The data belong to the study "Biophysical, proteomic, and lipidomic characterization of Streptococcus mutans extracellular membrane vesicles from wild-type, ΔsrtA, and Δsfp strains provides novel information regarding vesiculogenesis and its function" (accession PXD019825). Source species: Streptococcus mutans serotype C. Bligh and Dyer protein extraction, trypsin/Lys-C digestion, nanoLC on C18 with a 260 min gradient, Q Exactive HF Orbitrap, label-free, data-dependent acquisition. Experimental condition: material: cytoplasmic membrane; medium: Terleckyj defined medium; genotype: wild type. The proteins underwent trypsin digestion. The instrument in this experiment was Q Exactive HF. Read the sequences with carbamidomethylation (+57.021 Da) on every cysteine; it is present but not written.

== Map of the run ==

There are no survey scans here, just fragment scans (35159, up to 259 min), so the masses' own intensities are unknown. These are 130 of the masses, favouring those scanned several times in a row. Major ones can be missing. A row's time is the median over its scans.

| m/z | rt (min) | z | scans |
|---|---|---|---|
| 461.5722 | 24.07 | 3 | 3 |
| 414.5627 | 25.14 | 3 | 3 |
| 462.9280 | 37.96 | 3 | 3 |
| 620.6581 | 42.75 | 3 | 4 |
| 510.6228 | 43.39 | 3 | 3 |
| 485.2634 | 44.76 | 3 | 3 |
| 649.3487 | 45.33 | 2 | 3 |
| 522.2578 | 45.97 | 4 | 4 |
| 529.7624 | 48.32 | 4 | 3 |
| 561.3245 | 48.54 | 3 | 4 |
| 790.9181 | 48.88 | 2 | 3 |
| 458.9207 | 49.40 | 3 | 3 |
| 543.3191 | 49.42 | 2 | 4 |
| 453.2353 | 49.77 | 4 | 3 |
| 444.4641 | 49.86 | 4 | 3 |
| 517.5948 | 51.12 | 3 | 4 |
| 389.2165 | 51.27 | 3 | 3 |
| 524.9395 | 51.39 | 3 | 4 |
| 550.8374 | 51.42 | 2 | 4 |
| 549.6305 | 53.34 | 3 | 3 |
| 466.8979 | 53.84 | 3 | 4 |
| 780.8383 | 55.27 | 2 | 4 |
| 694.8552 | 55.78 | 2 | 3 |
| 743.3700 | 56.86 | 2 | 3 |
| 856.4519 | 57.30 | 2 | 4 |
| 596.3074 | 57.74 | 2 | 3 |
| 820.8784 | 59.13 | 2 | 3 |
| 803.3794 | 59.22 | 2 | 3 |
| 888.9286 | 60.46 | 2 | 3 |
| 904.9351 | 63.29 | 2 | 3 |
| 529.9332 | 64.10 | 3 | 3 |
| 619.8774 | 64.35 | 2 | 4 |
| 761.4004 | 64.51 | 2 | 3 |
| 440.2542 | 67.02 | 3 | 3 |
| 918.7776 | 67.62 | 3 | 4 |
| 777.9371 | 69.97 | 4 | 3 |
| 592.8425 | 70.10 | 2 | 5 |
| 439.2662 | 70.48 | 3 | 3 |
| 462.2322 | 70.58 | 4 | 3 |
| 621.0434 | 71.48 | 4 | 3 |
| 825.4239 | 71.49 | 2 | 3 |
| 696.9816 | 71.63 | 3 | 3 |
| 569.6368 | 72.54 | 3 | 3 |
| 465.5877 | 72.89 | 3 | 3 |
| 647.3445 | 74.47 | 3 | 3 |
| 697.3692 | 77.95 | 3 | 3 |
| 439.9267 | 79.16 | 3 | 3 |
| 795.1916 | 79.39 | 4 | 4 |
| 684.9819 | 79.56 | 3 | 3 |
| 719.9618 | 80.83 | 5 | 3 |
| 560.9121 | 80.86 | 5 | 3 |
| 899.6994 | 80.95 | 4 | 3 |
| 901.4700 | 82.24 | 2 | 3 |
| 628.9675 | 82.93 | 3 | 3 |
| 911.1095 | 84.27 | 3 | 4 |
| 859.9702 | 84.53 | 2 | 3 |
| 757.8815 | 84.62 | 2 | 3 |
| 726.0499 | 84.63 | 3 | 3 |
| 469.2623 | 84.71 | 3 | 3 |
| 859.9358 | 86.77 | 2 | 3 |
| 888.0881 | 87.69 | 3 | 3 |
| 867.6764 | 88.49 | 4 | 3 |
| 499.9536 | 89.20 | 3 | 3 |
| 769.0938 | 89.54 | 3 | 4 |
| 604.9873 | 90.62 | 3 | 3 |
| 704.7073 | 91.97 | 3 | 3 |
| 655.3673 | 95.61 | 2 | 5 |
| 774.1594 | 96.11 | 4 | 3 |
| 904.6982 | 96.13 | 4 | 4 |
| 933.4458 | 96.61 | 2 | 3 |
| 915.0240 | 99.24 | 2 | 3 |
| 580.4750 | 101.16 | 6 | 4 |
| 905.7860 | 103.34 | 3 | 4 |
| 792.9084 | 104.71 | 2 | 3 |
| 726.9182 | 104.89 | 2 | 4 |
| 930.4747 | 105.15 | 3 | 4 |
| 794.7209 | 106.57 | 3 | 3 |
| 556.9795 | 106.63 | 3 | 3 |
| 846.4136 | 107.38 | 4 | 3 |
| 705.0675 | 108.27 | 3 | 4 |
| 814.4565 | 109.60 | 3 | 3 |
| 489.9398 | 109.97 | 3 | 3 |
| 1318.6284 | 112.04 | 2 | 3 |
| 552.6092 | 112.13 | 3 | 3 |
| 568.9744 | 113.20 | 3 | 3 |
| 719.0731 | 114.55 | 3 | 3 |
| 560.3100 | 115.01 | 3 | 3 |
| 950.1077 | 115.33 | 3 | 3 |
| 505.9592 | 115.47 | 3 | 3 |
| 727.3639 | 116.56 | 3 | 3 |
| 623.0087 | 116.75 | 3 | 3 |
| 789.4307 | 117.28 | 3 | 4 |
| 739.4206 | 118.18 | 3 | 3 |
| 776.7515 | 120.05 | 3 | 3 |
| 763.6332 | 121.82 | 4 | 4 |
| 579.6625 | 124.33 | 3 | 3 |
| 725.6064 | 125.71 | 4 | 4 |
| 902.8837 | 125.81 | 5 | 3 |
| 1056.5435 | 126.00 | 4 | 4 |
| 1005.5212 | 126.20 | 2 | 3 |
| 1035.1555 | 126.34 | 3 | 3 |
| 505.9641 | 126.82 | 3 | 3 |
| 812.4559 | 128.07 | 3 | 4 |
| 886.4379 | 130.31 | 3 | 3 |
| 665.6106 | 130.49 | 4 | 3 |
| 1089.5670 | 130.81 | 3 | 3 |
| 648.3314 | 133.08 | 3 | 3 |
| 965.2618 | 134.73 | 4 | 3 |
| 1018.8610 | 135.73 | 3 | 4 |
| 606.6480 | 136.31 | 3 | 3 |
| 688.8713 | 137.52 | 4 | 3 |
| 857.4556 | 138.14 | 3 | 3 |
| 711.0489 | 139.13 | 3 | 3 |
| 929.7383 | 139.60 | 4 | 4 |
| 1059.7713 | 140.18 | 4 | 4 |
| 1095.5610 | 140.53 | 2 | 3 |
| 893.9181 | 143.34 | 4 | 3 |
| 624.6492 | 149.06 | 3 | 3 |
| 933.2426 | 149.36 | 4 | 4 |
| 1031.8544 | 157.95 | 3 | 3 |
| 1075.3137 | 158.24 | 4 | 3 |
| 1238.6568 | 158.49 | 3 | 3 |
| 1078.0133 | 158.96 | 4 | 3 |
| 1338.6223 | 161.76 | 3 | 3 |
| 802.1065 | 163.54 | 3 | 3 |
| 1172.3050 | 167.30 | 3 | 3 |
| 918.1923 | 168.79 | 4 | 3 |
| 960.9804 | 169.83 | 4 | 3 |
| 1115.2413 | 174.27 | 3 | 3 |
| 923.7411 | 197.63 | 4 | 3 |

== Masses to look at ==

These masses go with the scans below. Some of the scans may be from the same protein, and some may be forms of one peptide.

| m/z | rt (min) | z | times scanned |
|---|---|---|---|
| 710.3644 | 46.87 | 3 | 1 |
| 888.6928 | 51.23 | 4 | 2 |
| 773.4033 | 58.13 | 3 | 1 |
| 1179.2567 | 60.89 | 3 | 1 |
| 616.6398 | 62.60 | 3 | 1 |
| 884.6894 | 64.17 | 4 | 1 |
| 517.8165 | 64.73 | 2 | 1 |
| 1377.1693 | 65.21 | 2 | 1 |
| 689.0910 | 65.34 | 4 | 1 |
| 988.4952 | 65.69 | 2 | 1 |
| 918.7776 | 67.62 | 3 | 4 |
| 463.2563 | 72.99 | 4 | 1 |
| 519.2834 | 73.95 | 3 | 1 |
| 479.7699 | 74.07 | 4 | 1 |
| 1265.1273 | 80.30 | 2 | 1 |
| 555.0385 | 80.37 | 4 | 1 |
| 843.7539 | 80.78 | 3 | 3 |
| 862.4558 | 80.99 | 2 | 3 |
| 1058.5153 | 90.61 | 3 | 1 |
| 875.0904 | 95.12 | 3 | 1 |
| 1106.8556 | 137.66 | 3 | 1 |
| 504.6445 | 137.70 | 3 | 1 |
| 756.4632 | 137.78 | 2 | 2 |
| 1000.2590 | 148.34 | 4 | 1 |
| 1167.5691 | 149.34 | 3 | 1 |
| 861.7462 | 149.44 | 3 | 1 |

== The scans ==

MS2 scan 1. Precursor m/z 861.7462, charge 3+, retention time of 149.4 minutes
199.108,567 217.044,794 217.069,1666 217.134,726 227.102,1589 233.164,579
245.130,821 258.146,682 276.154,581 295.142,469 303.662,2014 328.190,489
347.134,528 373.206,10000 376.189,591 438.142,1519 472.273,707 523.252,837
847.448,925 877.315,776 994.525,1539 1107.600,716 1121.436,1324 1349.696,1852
Suggested sequence: YNCYFEPFIGGGALFFDLVPEK, 90%
Source protein: Site-specific DNA-methyltransferase (adenine-specific) (dam, Q8DVI4)
Ions assigned: 199.108 (int EP-CO), 217.134 (int PF-CO), 227.102 (int EP), 245.130 (int PF), 258.146 (y2-H2O), 276.154 (y2), 295.142 (int FF), 373.206 (y3), 438.142 (b3), 472.273 (y4), 523.252 (int LFFD), 847.448 (y7), 877.315 (b6), 994.525 (y8), 1107.600 (y9), 1121.436 (b8), 1349.696 (y13)

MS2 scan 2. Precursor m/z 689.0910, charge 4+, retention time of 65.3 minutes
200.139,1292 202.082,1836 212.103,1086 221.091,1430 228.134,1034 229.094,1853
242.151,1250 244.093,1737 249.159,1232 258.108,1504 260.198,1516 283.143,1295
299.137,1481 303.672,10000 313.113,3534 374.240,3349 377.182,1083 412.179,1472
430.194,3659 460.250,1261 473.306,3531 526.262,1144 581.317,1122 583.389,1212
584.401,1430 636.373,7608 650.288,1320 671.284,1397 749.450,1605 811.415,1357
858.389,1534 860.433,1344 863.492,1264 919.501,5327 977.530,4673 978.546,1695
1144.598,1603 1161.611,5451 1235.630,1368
Suggested sequence: SSSSVTSSQLQNNASNPSNNLYVNLK, 90%
Source protein: ABC transporter permease (IGS65_002785, A0AAX1K4W8)
Ions assigned: 200.139 (int NL-CO), 202.082 (int SN), 212.103 (int NP), 228.134 (int NL), 229.094 (int NN), 244.093 (b3-H2O), 260.198 (y2), 374.240 (y3), 377.182 (int YVN), 430.194 (b5-H2O), 473.306 (y4), 526.262 (int PSNNL), 581.317 (y10²⁺), 636.373 (y5), 749.450 (y6), 863.492 (y7), 977.530 (y8), 1144.598 (y10-NH3), 1161.611 (y10)

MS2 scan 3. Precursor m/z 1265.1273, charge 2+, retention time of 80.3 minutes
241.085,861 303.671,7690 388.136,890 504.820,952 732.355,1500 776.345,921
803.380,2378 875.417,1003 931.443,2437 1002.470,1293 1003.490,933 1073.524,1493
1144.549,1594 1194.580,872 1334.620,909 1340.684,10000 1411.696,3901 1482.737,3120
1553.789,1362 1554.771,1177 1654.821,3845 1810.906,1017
Suggested sequence: AIEEEFGVTAAAPVAAAGAAGGEEAAAK, 90%
Source protein: Large ribosomal subunit protein bL12 (rplL, Q8DUG9)
Ions assigned: 732.355 (y8), 776.345 (b7), 803.380 (y9), 875.417 (b8), 931.443 (y11), 1002.470 (y12), 1073.524 (y13), 1144.549 (y14), 1340.684 (y16), 1411.696 (y17), 1482.737 (y18), 1553.789 (y19), 1654.821 (y20), 1810.906 (y22)

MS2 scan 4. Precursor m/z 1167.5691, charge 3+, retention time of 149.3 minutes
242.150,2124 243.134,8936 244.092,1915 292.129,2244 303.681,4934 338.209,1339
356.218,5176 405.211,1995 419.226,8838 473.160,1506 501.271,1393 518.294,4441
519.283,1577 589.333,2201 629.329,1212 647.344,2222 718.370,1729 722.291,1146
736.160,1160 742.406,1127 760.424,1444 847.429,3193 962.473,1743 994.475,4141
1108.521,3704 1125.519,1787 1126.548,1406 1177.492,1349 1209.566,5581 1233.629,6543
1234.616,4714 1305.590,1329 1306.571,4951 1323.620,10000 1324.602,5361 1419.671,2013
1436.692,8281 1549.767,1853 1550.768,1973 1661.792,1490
Suggested sequence: ELIYQISDYLNENDIQILNTNFEEAVSNAK, 99%
Source protein: Site-specific DNA-methyltransferase (adenine-specific) (dam, Q8DVI4)
Ions assigned: 242.150 (int QI), 243.134 (b2), 244.092 (int NE), 292.129 (int YQ), 338.209 (b3-H2O), 356.218 (b3), 405.211 (int IYQ), 419.226 (y4), 473.160 (int NEND), 501.271 (b4-H2O), 518.294 (y5), 519.283 (b4), 589.333 (y6), 629.329 (b5-H2O), 647.344 (b5), 718.370 (y7), 742.406 (b6-H2O), 760.424 (b6), 847.429 (y8), 962.473 (b8), 994.475 (y9), 1108.521 (y10), 1209.566 (y11), 1305.590 (y12-H2O), 1306.571 (y12-NH3), 1323.620 (y12), 1419.671 (y13-NH3), 1436.692 (y13), 1549.767 (y14), 1550.768 (y14 M+1)

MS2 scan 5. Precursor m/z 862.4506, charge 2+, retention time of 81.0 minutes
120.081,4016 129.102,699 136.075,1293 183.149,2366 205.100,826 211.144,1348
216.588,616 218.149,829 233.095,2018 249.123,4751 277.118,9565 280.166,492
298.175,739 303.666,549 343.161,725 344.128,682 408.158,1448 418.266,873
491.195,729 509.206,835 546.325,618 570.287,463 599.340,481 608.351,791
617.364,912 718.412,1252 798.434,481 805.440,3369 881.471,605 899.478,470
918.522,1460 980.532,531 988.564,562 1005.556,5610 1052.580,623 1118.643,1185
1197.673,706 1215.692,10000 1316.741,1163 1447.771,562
Suggested sequence: FEMTPISLSTAQTVAK, 99%
Source protein: ABC transporter permease (IGS65_002785, A0AAX1K4W8)
Ions assigned: 120.081 (imm F), 129.102 (y1-H2O), 183.149 (int PI-CO), 205.100 (int MT-CO), 211.144 (int PI), 218.149 (y2), 233.095 (int MT), 249.123 (a2), 277.118 (b2), 280.166 (int PIS-H2O), 298.175 (int PIS), 408.158 (b3), 418.266 (y4), 491.195 (b4-H2O), 509.206 (b4), 546.325 (y5), 599.340 (int PISLST), 608.351 (y12²⁺), 617.364 (y6), 718.412 (y7), 805.440 (y8), 918.522 (y9), 1005.556 (y10), 1118.643 (y11), 1197.673 (y12-H2O), 1215.692 (y12), 1316.741 (y13), 1447.771 (y14)

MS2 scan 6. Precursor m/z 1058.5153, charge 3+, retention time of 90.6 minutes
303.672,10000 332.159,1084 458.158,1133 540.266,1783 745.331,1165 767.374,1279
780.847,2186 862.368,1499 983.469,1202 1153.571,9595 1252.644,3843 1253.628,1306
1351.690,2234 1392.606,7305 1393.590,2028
Suggested sequence: AVAEAGYREDSENPAYVVVGLDTNLTYEK, 90%
Source protein: Phosphatases involved in N-acetyl-glucosamine catabolism (SMU_1415c, Q8DTD6)
Ions assigned: 332.159 (int PAY), 540.266 (y4), 745.331 (b14²⁺), 780.847 (b15²⁺), 983.469 (y8), 1153.571 (y10), 1252.644 (y11), 1392.606 (b13)

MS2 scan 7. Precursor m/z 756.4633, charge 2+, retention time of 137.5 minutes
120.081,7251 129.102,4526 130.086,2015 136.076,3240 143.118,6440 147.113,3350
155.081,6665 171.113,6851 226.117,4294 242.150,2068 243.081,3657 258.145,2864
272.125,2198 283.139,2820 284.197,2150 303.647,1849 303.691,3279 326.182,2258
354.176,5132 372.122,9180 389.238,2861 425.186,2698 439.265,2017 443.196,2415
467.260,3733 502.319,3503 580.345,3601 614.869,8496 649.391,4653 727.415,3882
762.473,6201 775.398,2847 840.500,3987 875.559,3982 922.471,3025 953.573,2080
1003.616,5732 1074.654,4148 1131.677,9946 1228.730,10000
Suggested sequence: GLLPGAGAILFLLEK, 99%
Source protein: Phosphatases involved in N-acetyl-glucosamine catabolism (SMU_1415c, Q8DTD6)
Ions assigned: 120.081 (imm F), 129.102 (y1-H2O), 130.086 (y1-NH3), 143.118 (a2), 147.113 (y1), 155.081 (int PG), 171.113 (b2), 226.117 (int PGA), 242.150 (int GAI), 258.145 (y2-H2O), 283.139 (int PGAG), 284.197 (b3), 354.176 (int PGAGA), 389.238 (y3), 467.260 (int PGAGAI), 502.319 (y4), 614.869 (y12²⁺), 649.391 (y5), 762.473 (y6), 875.559 (y7), 1003.616 (y9), 1074.654 (y10), 1131.677 (y11), 1228.730 (y12)

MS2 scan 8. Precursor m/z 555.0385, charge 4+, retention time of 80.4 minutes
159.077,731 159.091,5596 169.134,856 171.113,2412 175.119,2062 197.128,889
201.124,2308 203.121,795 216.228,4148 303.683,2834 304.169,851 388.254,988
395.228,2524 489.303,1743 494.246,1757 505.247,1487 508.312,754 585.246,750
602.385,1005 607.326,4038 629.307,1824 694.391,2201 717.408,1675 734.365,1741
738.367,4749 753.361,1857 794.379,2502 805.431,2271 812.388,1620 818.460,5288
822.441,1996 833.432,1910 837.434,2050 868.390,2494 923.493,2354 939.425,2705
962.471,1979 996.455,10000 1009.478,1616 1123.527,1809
Suggested sequence: RHEAIMVGDNYLTDITAGIK, 99%
Source protein: Phosphatases involved in N-acetyl-glucosamine catabolism (SMU_1415c, Q8DTD6)
Ions assigned: 304.169 (b5²⁺), 388.254 (y4), 489.303 (y5), 494.246 (b4), 505.247 (b9²⁺), 602.385 (y6), 607.326 (b5), 717.408 (y7), 738.367 (b6), 818.460 (y8), 837.434 (b7), 1009.478 (b9), 1123.527 (b10)

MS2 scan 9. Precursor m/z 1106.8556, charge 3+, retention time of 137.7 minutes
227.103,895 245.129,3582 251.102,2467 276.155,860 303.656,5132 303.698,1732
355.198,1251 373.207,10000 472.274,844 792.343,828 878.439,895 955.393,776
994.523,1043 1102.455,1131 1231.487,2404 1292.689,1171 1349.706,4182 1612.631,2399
Relative to scan 1, the neutral mass is about 735.33 Da heavier. Shared peaks include scan 1's y2, y3, y4, y8 and y13. Moved by the same mass: scan 1's b6 to 1612.631 (b12 here).
Suggested sequence: SYMPEKYNCYFEPFIGGGALFFDLVPEK, 90%
Source protein: Site-specific DNA-methyltransferase (adenine-specific) (dam, Q8DVI4)
Ions assigned: 227.103 (int PE), 245.129 (int PF), 251.102 (b2), 276.155 (y2), 355.198 (y3-H2O), 373.207 (y3), 472.274 (y4), 994.523 (y8), 1292.689 (y12), 1349.706 (y13), 1612.631 (b12)

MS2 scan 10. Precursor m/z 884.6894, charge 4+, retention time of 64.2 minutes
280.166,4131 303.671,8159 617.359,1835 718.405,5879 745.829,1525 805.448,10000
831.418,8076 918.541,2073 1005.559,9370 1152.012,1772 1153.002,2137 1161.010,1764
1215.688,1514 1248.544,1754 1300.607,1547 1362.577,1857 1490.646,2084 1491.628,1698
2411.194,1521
Suggested sequence: KAQQSSSSQSNN(+0.98)NQPPKFEMTPISLSTAQTVAK, 30%; or KAQQSSSSQSN(+0.98)NNQPPKFEMTPISLSTAQTVAK, 20%; or KAQQ(+0.98)SSSSQSNNNQPPKFEMTPISLSTAQTVAK, 10%; or KAQ(+0.98)QSSSSQSNNNQPPKFEMTPISLSTAQTVAK, 10%
The doubt is over which residue is modified.
Source protein: ABC transporter permease (IGS65_002785, A0AAX1K4W8), if the peptide is right
Ions assigned, assuming the first: 617.359 (y6), 718.405 (y7), 745.829 (b14²⁺), 805.448 (y8), 918.541 (y9), 1005.559 (y10), 1152.012 (b21-H2O²⁺), 1161.010 (b21²⁺), 1215.688 (y12), 1248.544 (b12), 1300.607 (b24-H2O²⁺), 1362.577 (b13), 1490.646 (b14)

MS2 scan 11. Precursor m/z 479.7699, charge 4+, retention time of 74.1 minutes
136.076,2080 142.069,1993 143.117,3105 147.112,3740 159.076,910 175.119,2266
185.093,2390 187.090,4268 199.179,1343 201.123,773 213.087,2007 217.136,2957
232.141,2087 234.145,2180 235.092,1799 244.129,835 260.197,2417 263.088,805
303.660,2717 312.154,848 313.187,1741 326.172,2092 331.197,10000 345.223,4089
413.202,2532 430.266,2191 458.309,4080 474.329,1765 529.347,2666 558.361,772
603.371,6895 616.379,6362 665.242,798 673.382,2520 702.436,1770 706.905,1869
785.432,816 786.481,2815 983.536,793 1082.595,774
Suggested sequence: MMLKPSIDTLLDKVPSK, 99%
Source protein: DNA-directed RNA polymerase subunit omega (rpoZ, Q8DVK5)
Ions assigned: 147.112 (y1), 234.145 (y2), 235.092 (a2), 263.088 (b2), 313.187 (y3-H2O), 331.197 (y3), 413.202 (int PSID), 430.266 (y4), 558.361 (y5), 673.382 (y6), 706.905 (y13²⁺)

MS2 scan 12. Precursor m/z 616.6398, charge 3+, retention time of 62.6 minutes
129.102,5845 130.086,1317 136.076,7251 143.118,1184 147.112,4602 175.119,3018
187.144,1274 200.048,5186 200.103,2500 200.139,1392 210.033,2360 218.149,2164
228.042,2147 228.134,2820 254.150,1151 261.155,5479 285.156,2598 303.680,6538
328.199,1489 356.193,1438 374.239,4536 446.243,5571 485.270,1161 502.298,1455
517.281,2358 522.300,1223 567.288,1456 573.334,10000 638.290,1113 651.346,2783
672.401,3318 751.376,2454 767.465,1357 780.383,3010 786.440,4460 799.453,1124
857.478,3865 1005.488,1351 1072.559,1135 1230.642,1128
Suggested sequence: GGLGAMMGTSQANVAQINK, 99%
Source protein: ABC transporter permease (IGS65_002785, A0AAX1K4W8)
Ions assigned: 129.102 (y1-H2O), 130.086 (y1-NH3), 147.112 (y1), 200.103 (int QA), 200.139 (a3), 228.134 (b3), 261.155 (y2), 285.156 (b4), 328.199 (a5), 356.193 (b5), 374.239 (y3), 485.270 (y4-NH3), 502.298 (y4), 573.334 (y5), 672.401 (y6), 786.440 (y7), 857.478 (y8), 1072.559 (y10), 1230.642 (y12)

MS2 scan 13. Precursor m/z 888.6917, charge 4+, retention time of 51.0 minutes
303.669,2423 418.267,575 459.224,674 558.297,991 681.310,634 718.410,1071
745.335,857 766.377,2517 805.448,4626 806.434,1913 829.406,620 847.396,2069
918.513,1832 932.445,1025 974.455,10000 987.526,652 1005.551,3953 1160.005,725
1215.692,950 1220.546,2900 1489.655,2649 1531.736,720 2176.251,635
Suggested sequence: KAQQSSSSQSNNNQPPKFEM(+15.99)TPISLSTAQTVAK via the M+1 peak, 90%
Source protein: ABC transporter permease (IGS65_002785, A0AAX1K4W8)
Ions assigned: 418.267 (y4), 459.224 (int M(+15.99)TPI), 681.310 (b13²⁺), 718.410 (y7), 745.335 (b14²⁺), 805.448 (y8), 918.513 (y9), 932.445 (b9), 1005.551 (y10), 1160.005 (b21-NH3²⁺), 1215.692 (y12), 1489.655 (b14)

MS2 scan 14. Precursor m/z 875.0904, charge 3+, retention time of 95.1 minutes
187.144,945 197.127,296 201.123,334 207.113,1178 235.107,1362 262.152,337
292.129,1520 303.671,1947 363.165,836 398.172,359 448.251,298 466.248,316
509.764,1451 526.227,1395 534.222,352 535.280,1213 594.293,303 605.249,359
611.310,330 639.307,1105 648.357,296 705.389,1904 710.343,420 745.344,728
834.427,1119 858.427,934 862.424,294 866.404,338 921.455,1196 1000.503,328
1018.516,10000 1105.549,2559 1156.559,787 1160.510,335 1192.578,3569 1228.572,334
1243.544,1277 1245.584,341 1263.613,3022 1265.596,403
Suggested sequence: YAYQIASSFETVASSPSEGLSSVSR, 99%
Source protein: Uncharacterized protein (SMU_501, Q8DVI7)
Ions assigned: 201.123 (int TV), 207.113 (a2), 235.107 (b2), 262.152 (y2), 292.129 (int YQ), 363.165 (int AYQ), 398.172 (b3), 448.251 (y4), 509.764 (y10²⁺), 526.227 (b4), 535.280 (y5), 639.307 (b5), 648.357 (y6), 705.389 (y7), 710.343 (b6), 834.427 (y8), 866.404 (b8-H2O), 921.455 (y9), 1000.503 (y10-H2O), 1018.516 (y10), 1105.549 (y11), 1160.510 (b10), 1192.578 (y12), 1243.544 (b11-H2O), 1245.584 (y13-H2O), 1263.613 (y13)

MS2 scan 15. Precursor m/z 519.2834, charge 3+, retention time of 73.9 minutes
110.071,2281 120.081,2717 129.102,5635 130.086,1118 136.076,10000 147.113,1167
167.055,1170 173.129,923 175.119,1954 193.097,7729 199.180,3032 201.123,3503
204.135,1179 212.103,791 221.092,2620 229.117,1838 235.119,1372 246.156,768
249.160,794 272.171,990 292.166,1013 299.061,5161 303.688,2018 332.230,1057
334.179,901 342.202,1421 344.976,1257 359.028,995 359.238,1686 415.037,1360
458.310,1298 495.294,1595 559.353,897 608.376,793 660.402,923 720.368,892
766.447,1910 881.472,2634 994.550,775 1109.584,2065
Suggested sequence: GYLIDLDGTIYKGK, 99%
Source protein: Phosphatases involved in N-acetyl-glucosamine catabolism (SMU_1415c, Q8DTD6)
Ions assigned: 129.102 (y1-H2O), 130.086 (y1-NH3), 136.076 (imm Y), 147.113 (y1), 193.097 (a2), 201.123 (int ID-CO), 204.135 (y2), 221.092 (b2), 229.117 (int ID), 292.166 (int YK), 332.230 (y3), 334.179 (b3), 342.202 (int LID), 495.294 (y4), 608.376 (y5), 766.447 (y7), 881.472 (y8), 994.550 (y9), 1109.584 (y10)

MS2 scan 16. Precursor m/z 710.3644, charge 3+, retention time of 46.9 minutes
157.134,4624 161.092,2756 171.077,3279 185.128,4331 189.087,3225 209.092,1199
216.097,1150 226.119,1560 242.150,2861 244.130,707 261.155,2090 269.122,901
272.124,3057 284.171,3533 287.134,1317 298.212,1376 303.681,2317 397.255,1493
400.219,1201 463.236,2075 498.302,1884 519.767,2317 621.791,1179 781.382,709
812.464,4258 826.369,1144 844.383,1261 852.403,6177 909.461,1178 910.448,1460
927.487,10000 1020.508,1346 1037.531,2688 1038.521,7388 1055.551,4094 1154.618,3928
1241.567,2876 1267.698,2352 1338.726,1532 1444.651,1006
Suggested sequence: no confident match

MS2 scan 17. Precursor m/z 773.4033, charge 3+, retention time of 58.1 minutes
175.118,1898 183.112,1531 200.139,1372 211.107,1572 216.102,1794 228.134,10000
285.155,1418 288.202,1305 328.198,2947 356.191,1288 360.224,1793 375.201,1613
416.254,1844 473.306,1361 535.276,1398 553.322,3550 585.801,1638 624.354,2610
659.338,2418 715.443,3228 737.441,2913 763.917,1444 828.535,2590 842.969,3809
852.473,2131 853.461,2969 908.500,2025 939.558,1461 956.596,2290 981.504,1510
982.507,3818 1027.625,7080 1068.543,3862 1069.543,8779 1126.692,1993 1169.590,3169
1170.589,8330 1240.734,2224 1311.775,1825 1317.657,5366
Against scan 12, the neutral mass is about 470.29 Da heavier. The peaks in common include that scan's b3, b4 and b5.
Suggested sequence: GGLGAM(+15.99)MGTSQANVAQINKLNVK, 75%; or GGLGAMM(+15.99)GTSQANVAQINKLNVK, 25%
The doubt is over which residue is modified.
Source protein: ABC transporter permease (IGS65_002785, A0AAX1K4W8)
Ions assigned, assuming the first: 200.139 (a3), 228.134 (b3), 285.155 (b4), 328.198 (a5), 356.191 (b5), 360.224 (y3), 473.306 (y4), 715.443 (y6), 828.535 (y7), 842.969 (y16²⁺), 908.500 (y17²⁺), 939.558 (y8-NH3), 956.596 (y8), 1027.625 (y9), 1126.692 (y10), 1240.734 (y11), 1311.775 (y12)

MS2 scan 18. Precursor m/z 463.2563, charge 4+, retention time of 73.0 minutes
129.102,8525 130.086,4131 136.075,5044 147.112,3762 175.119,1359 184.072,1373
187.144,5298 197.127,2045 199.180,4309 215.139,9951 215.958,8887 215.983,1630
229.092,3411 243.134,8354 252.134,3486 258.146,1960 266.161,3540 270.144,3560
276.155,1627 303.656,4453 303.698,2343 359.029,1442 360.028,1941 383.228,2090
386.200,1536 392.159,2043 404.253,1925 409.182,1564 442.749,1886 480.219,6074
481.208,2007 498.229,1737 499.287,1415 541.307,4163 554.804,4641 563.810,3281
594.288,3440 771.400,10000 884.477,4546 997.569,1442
Suggested sequence: NNPTALIELLTEHKEK, 99%
Source protein: Site-specific DNA-methyltransferase (adenine-specific) (dam, Q8DVI4)
Ions assigned: 129.102 (y1-H2O), 130.086 (y1-NH3), 147.112 (y1), 187.144 (int LT-CO), 197.127 (int LT-H2O), 215.139 (int LT), 229.092 (b2), 243.134 (int IE), 252.134 (int PTA-H2O), 258.146 (y2-H2O), 266.161 (int HK), 270.144 (int PTA), 276.155 (y2), 383.228 (int PTAL), 386.200 (y6²⁺), 404.253 (y3), 409.182 (b4-H2O), 442.749 (y7²⁺), 480.219 (b5-H2O), 481.208 (b5-NH3), 498.229 (b5), 499.287 (y8²⁺), 541.307 (y4), 554.804 (y9-H2O²⁺), 563.810 (y9²⁺), 594.288 (b6-NH3), 771.400 (y6), 884.477 (y7), 997.569 (y8)

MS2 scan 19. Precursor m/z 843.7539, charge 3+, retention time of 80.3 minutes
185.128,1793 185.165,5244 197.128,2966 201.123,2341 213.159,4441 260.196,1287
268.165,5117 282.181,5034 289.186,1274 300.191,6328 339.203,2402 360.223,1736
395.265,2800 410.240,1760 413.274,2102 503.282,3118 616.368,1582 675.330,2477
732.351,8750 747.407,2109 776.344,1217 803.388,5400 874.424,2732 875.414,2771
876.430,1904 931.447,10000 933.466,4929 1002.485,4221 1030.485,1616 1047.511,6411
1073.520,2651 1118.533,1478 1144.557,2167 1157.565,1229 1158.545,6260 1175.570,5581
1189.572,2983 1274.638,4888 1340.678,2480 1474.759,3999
Same neutral mass as scan 3, in a different charge state and at about the same time. Shared peaks include that scan's b8, y8, y9, y11, y12, y13, y14 and y16.
Suggested sequence: AIEEEFGVTAAAPVAAAGAAGGEEAAAK, 99%
Source protein: Large ribosomal subunit protein bL12 (rplL, Q8DUG9)
Ions assigned: 185.128 (b2), 197.128 (int PV), 201.123 (y2-NH3), 268.165 (int APV), 289.186 (y3), 339.203 (int AAPV), 360.223 (y4), 410.240 (int PVAAA), 675.330 (y7), 732.351 (y8), 776.344 (b7), 803.388 (y9), 874.424 (y10), 875.414 (b8), 931.447 (y11), 1002.485 (y12), 1073.520 (y13), 1118.533 (b11), 1144.557 (y14), 1189.572 (b12), 1340.678 (y16)
Probable co-eluting peptide: IVSLVQNGEMINELK, 2+, precursor 843.96. Ions: 213.159 (b2), 260.196 (y2), 300.191 (b3), 413.274 (b4), 503.282 (y4), 616.368 (y5), 747.407 (y6), 933.466 (y8), 1047.511 (y9), 1175.570 (y10), 1274.638 (y11), 1474.759 (y13)

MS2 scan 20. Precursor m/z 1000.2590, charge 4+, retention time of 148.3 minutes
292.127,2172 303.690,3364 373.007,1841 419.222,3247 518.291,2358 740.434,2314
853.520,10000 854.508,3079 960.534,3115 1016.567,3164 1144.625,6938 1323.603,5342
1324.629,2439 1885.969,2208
Against scan 4, the neutral mass is about 497.32 Da heavier. Shared peaks include that scan's y4, y5 and y12. Shifted by that mass: scan 4's b3 to 853.520 (b7 here).
Suggested sequence: IIDRELIYQISDYLNENDIQILNTNFEEAVSNAK, 60%
Source protein: Site-specific DNA-methyltransferase (adenine-specific) (dam, Q8DVI4), if the peptide is right
Ions assigned: 292.127 (int YQ), 419.222 (y4), 518.291 (y5), 740.434 (b6), 853.520 (b7), 1016.567 (b8), 1144.625 (b9), 1323.603 (y12)

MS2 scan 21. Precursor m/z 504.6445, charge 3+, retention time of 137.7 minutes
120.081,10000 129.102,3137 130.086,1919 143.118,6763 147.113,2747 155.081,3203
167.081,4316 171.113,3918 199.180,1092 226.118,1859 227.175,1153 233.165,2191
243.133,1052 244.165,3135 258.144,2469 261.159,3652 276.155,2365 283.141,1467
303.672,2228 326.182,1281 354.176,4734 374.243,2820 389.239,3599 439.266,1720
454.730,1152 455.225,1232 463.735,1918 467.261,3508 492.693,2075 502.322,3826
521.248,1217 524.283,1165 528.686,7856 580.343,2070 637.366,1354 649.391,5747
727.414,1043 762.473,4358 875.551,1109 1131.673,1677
Same neutral mass as scan 7, at another charge and at about the same time. Shared peaks include scan 7's b2, y1, y3, y4, y5, y6, y7 and y11.
Suggested sequence: GLLPGAGAILFLLEK, 99%
Source protein: Phosphatases involved in N-acetyl-glucosamine catabolism (SMU_1415c, Q8DTD6)
Ions assigned: 120.081 (imm F), 129.102 (y1-H2O), 130.086 (y1-NH3), 143.118 (a2), 147.113 (y1), 155.081 (int PG), 171.113 (b2), 199.180 (int LL-CO), 226.118 (int PGA), 227.175 (int LL), 233.165 (int LF-CO), 243.133 (int LE), 258.144 (y2-H2O), 261.159 (int LF), 276.155 (y2), 283.141 (int PGAG), 354.176 (int PGAGA), 374.243 (int ILF), 389.239 (y3), 467.261 (int PGAGAI), 502.322 (y4), 637.366 (b8), 649.391 (y5), 762.473 (y6), 875.551 (y7), 1131.673 (y11)

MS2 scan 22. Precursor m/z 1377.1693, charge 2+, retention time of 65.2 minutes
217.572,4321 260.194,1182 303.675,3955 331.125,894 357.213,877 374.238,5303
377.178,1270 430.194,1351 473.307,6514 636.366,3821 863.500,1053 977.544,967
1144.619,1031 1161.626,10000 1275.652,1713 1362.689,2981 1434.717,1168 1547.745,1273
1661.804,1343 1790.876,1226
The same neutral mass as scan 2, in a different charge state and at about the same time. Shared peaks include scan 2's y2, y3, y4, y5, y7, y8 and y10.
Suggested sequence: SSSSVTSSQLQNNASNPSNNLYVNLK, 90%
Source protein: ABC transporter permease (IGS65_002785, A0AAX1K4W8)
Ions assigned: 260.194 (y2), 331.125 (b4-H2O), 357.213 (y3-NH3), 374.238 (y3), 377.178 (int YVN), 430.194 (b5-H2O), 473.307 (y4), 636.366 (y5), 863.500 (y7), 977.544 (y8), 1144.619 (y10-NH3), 1161.626 (y10), 1275.652 (y11), 1362.689 (y12), 1547.745 (y14), 1661.804 (y15)

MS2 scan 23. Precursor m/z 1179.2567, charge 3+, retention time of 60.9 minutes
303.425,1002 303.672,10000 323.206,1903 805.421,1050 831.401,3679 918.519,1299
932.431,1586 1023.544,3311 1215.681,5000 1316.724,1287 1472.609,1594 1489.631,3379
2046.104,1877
Suggested sequence: KAQQSSSSQSNNNQPPKFEMTPISLSTAQTVAK via the M+1 peak, 60%
Source protein: ABC transporter permease (IGS65_002785, A0AAX1K4W8), if the peptide is right
Ions assigned: 323.206 (int PPK), 805.421 (y8), 918.519 (y9), 932.431 (b9), 1023.544 (y19²⁺), 1215.681 (y12), 1316.724 (y13), 1472.609 (b14-NH3), 1489.631 (b14), 2046.104 (y19)

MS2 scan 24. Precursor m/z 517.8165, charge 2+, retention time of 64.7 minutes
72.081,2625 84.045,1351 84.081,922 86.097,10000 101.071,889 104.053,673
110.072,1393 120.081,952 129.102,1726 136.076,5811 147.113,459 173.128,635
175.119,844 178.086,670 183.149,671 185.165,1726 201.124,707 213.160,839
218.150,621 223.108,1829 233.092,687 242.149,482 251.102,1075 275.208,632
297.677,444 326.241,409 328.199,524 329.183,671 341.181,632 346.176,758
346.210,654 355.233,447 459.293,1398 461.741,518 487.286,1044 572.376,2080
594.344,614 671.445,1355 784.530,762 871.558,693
Suggested sequence: YSLVILQAK, 99%
Source protein: DNA-directed RNA polymerase subunit omega (rpoZ, Q8DVK5)
Ions assigned: 72.081 (imm V), 84.045 (imm Q-NH3), 84.081 (imm K-NH3), 86.097 (imm L/I), 101.071 (imm Q), 129.102 (y1-H2O), 136.076 (imm Y), 147.113 (y1), 185.165 (int LV-CO), 201.124 (y2-NH3), 213.160 (int LV), 218.150 (y2), 223.108 (a2), 233.092 (b2-H2O), 242.149 (int LQ), 251.102 (b2), 326.241 (int LVI), 328.199 (y3-H2O), 329.183 (y3-NH3), 346.176 (b3-H2O), 346.210 (y3), 355.233 (int ILQ), 459.293 (y4), 572.376 (y5), 671.445 (y6), 784.530 (y7), 871.558 (y8)

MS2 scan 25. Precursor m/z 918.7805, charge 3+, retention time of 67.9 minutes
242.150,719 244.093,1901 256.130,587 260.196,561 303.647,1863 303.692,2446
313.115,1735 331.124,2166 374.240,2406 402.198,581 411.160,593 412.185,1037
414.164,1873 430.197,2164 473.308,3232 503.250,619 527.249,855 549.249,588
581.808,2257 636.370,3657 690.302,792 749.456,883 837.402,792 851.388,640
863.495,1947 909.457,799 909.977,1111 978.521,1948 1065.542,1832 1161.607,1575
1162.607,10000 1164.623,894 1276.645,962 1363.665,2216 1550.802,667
Relative to scan 2, the neutral mass is about 0.98 Da heavier. Shared peaks include that scan's y2, y3, y4, y5, y6 and y7. Shifted by that mass, divided by the ion's charge: scan 2's y8 to 978.521, y10 to 1162.607, y10²⁺ to 581.808.
Suggested sequence: SSSSVTSSQLQNNASNPSN(+0.98)NLYVNLK, 95%
Source protein: ABC transporter permease (IGS65_002785, A0AAX1K4W8)
Ions assigned: 242.150 (int QL), 244.093 (b3-H2O), 260.196 (y2), 331.124 (b4-H2O), 374.240 (y3), 414.164 (int NPSN(+0.98)), 430.197 (b5-H2O), 473.308 (y4), 549.249 (b6), 581.808 (y10²⁺), 636.370 (y5), 749.456 (y6), 863.495 (y7), 978.521 (y8), 1065.542 (y9), 1162.607 (y10), 1276.645 (y11), 1363.665 (y12)

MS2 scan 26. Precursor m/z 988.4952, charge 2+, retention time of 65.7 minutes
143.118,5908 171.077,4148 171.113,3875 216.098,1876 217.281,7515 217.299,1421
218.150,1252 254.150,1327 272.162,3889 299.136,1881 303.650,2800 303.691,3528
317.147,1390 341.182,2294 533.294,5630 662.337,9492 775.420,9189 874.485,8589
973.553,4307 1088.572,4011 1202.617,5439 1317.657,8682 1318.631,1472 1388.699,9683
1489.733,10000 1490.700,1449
Suggested sequence: GITSQTADNDVVIESDLAK, 99%
Source protein: ABC transporter permease (IGS65_002785, A0AAX1K4W8)
Ions assigned: 143.118 (a2), 171.113 (b2), 216.098 (int SQ), 218.150 (y2), 254.150 (b3-H2O), 272.162 (b3), 299.136 (int TSQ-H2O), 317.147 (int TSQ), 341.182 (b4-H2O), 533.294 (y5), 662.337 (y6), 775.420 (y7), 874.485 (y8), 973.553 (y9), 1088.572 (y10), 1202.617 (y11), 1317.657 (y12), 1388.699 (y13), 1489.733 (y14)

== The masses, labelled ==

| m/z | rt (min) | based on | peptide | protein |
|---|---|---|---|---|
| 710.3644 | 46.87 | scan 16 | unlabelled | - |
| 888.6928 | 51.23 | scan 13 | KAQQSSSSQSNNNQPPKFEM(+15.99)TPISLSTAQTVAK via the M+1 peak | ABC transporter permease (A0AAX1K4W8) |
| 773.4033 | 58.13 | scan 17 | GGLGAM(+15.99)MGTSQANVAQINKLNVK (site uncertain) | ABC transporter permease (A0AAX1K4W8) |
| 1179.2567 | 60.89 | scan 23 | KAQQSSSSQSNNNQPPKFEMTPISLSTAQTVAK via the M+1 peak (uncertain) | ABC transporter permease (A0AAX1K4W8), if the peptide is right |
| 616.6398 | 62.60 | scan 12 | GGLGAMMGTSQANVAQINK | ABC transporter permease (A0AAX1K4W8) |
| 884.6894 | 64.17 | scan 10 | KAQQSSSSQSNN(+0.98)NQPPKFEMTPISLSTAQTVAK (only a guess) | ABC transporter permease (A0AAX1K4W8), if the peptide is right |
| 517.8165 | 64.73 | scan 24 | YSLVILQAK | rpoZ |
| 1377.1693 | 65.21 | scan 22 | SSSSVTSSQLQNNASNPSNNLYVNLK | ABC transporter permease (A0AAX1K4W8) |
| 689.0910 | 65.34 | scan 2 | SSSSVTSSQLQNNASNPSNNLYVNLK | ABC transporter permease (A0AAX1K4W8) |
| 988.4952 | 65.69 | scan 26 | GITSQTADNDVVIESDLAK | ABC transporter permease (A0AAX1K4W8) |
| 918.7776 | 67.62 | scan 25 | SSSSVTSSQLQNNASNPSN(+0.98)NLYVNLK | ABC transporter permease (A0AAX1K4W8) |
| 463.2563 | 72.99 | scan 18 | NNPTALIELLTEHKEK | dam |
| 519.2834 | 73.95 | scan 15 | GYLIDLDGTIYKGK | Phosphatases involved in N-acetyl-glucosamine catabolism (Q8DTD6) |
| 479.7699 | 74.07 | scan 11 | MMLKPSIDTLLDKVPSK | rpoZ |
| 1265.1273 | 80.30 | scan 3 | AIEEEFGVTAAAPVAAAGAAGGEEAAAK | rplL |
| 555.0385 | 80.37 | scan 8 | RHEAIMVGDNYLTDITAGIK | Phosphatases involved in N-acetyl-glucosamine catabolism (Q8DTD6) |
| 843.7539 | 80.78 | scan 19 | AIEEEFGVTAAAPVAAAGAAGGEEAAAK | rplL |
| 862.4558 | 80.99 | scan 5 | FEMTPISLSTAQTVAK | ABC transporter permease (A0AAX1K4W8) |
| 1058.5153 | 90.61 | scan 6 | AVAEAGYREDSENPAYVVVGLDTNLTYEK | Phosphatases involved in N-acetyl-glucosamine catabolism (Q8DTD6) |
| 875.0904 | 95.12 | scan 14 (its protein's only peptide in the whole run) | YAYQIASSFETVASSPSEGLSSVSR | Uncharacterized protein (Q8DVI7) (rests on one peptide) |
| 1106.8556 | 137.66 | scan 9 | SYMPEKYNCYFEPFIGGGALFFDLVPEK | dam |
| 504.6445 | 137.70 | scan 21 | GLLPGAGAILFLLEK | Phosphatases involved in N-acetyl-glucosamine catabolism (Q8DTD6) |
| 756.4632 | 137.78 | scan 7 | GLLPGAGAILFLLEK | Phosphatases involved in N-acetyl-glucosamine catabolism (Q8DTD6) |
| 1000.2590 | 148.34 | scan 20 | IIDRELIYQISDYLNENDIQILNTNFEEAVSNAK (uncertain) | dam, if the peptide is right |
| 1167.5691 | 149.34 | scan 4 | ELIYQISDYLNENDIQILNTNFEEAVSNAK | dam |
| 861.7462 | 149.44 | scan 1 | YNCYFEPFIGGGALFFDLVPEK | dam |

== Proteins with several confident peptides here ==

- Scans 1, 4, 9 and 18: 4 peptides of Site-specific DNA-methyltransferase (adenine-specific) (dam, Q8DVI4). These scans cover residues 31-58, 77-92 and 158-187 of its 285 residues. Scan 20 may belong here too.
- Scans 2, 5, 12, 13, 17, 22, 25 and 26: 6 peptides of ABC transporter permease (IGS65_002785, A0AAX1K4W8). These scans cover residues 69-101, 184-202, 237-262 and 440-462 of its 502 residues. Scans 10 and 23 may belong here too.
- Scans 6, 7, 8, 15 and 21: 4 peptides of Phosphatases involved in N-acetyl-glucosamine catabolism (SMU_1415c, Q8DTD6). These scans cover residues 5-18, 100-128, 156-170 and 198-217 of its 257 residues.
- Scans 11 and 24: 2 peptides of DNA-directed RNA polymerase subunit omega (rpoZ, Q8DVK5). These scans cover residues 1-26 of its 105 residues.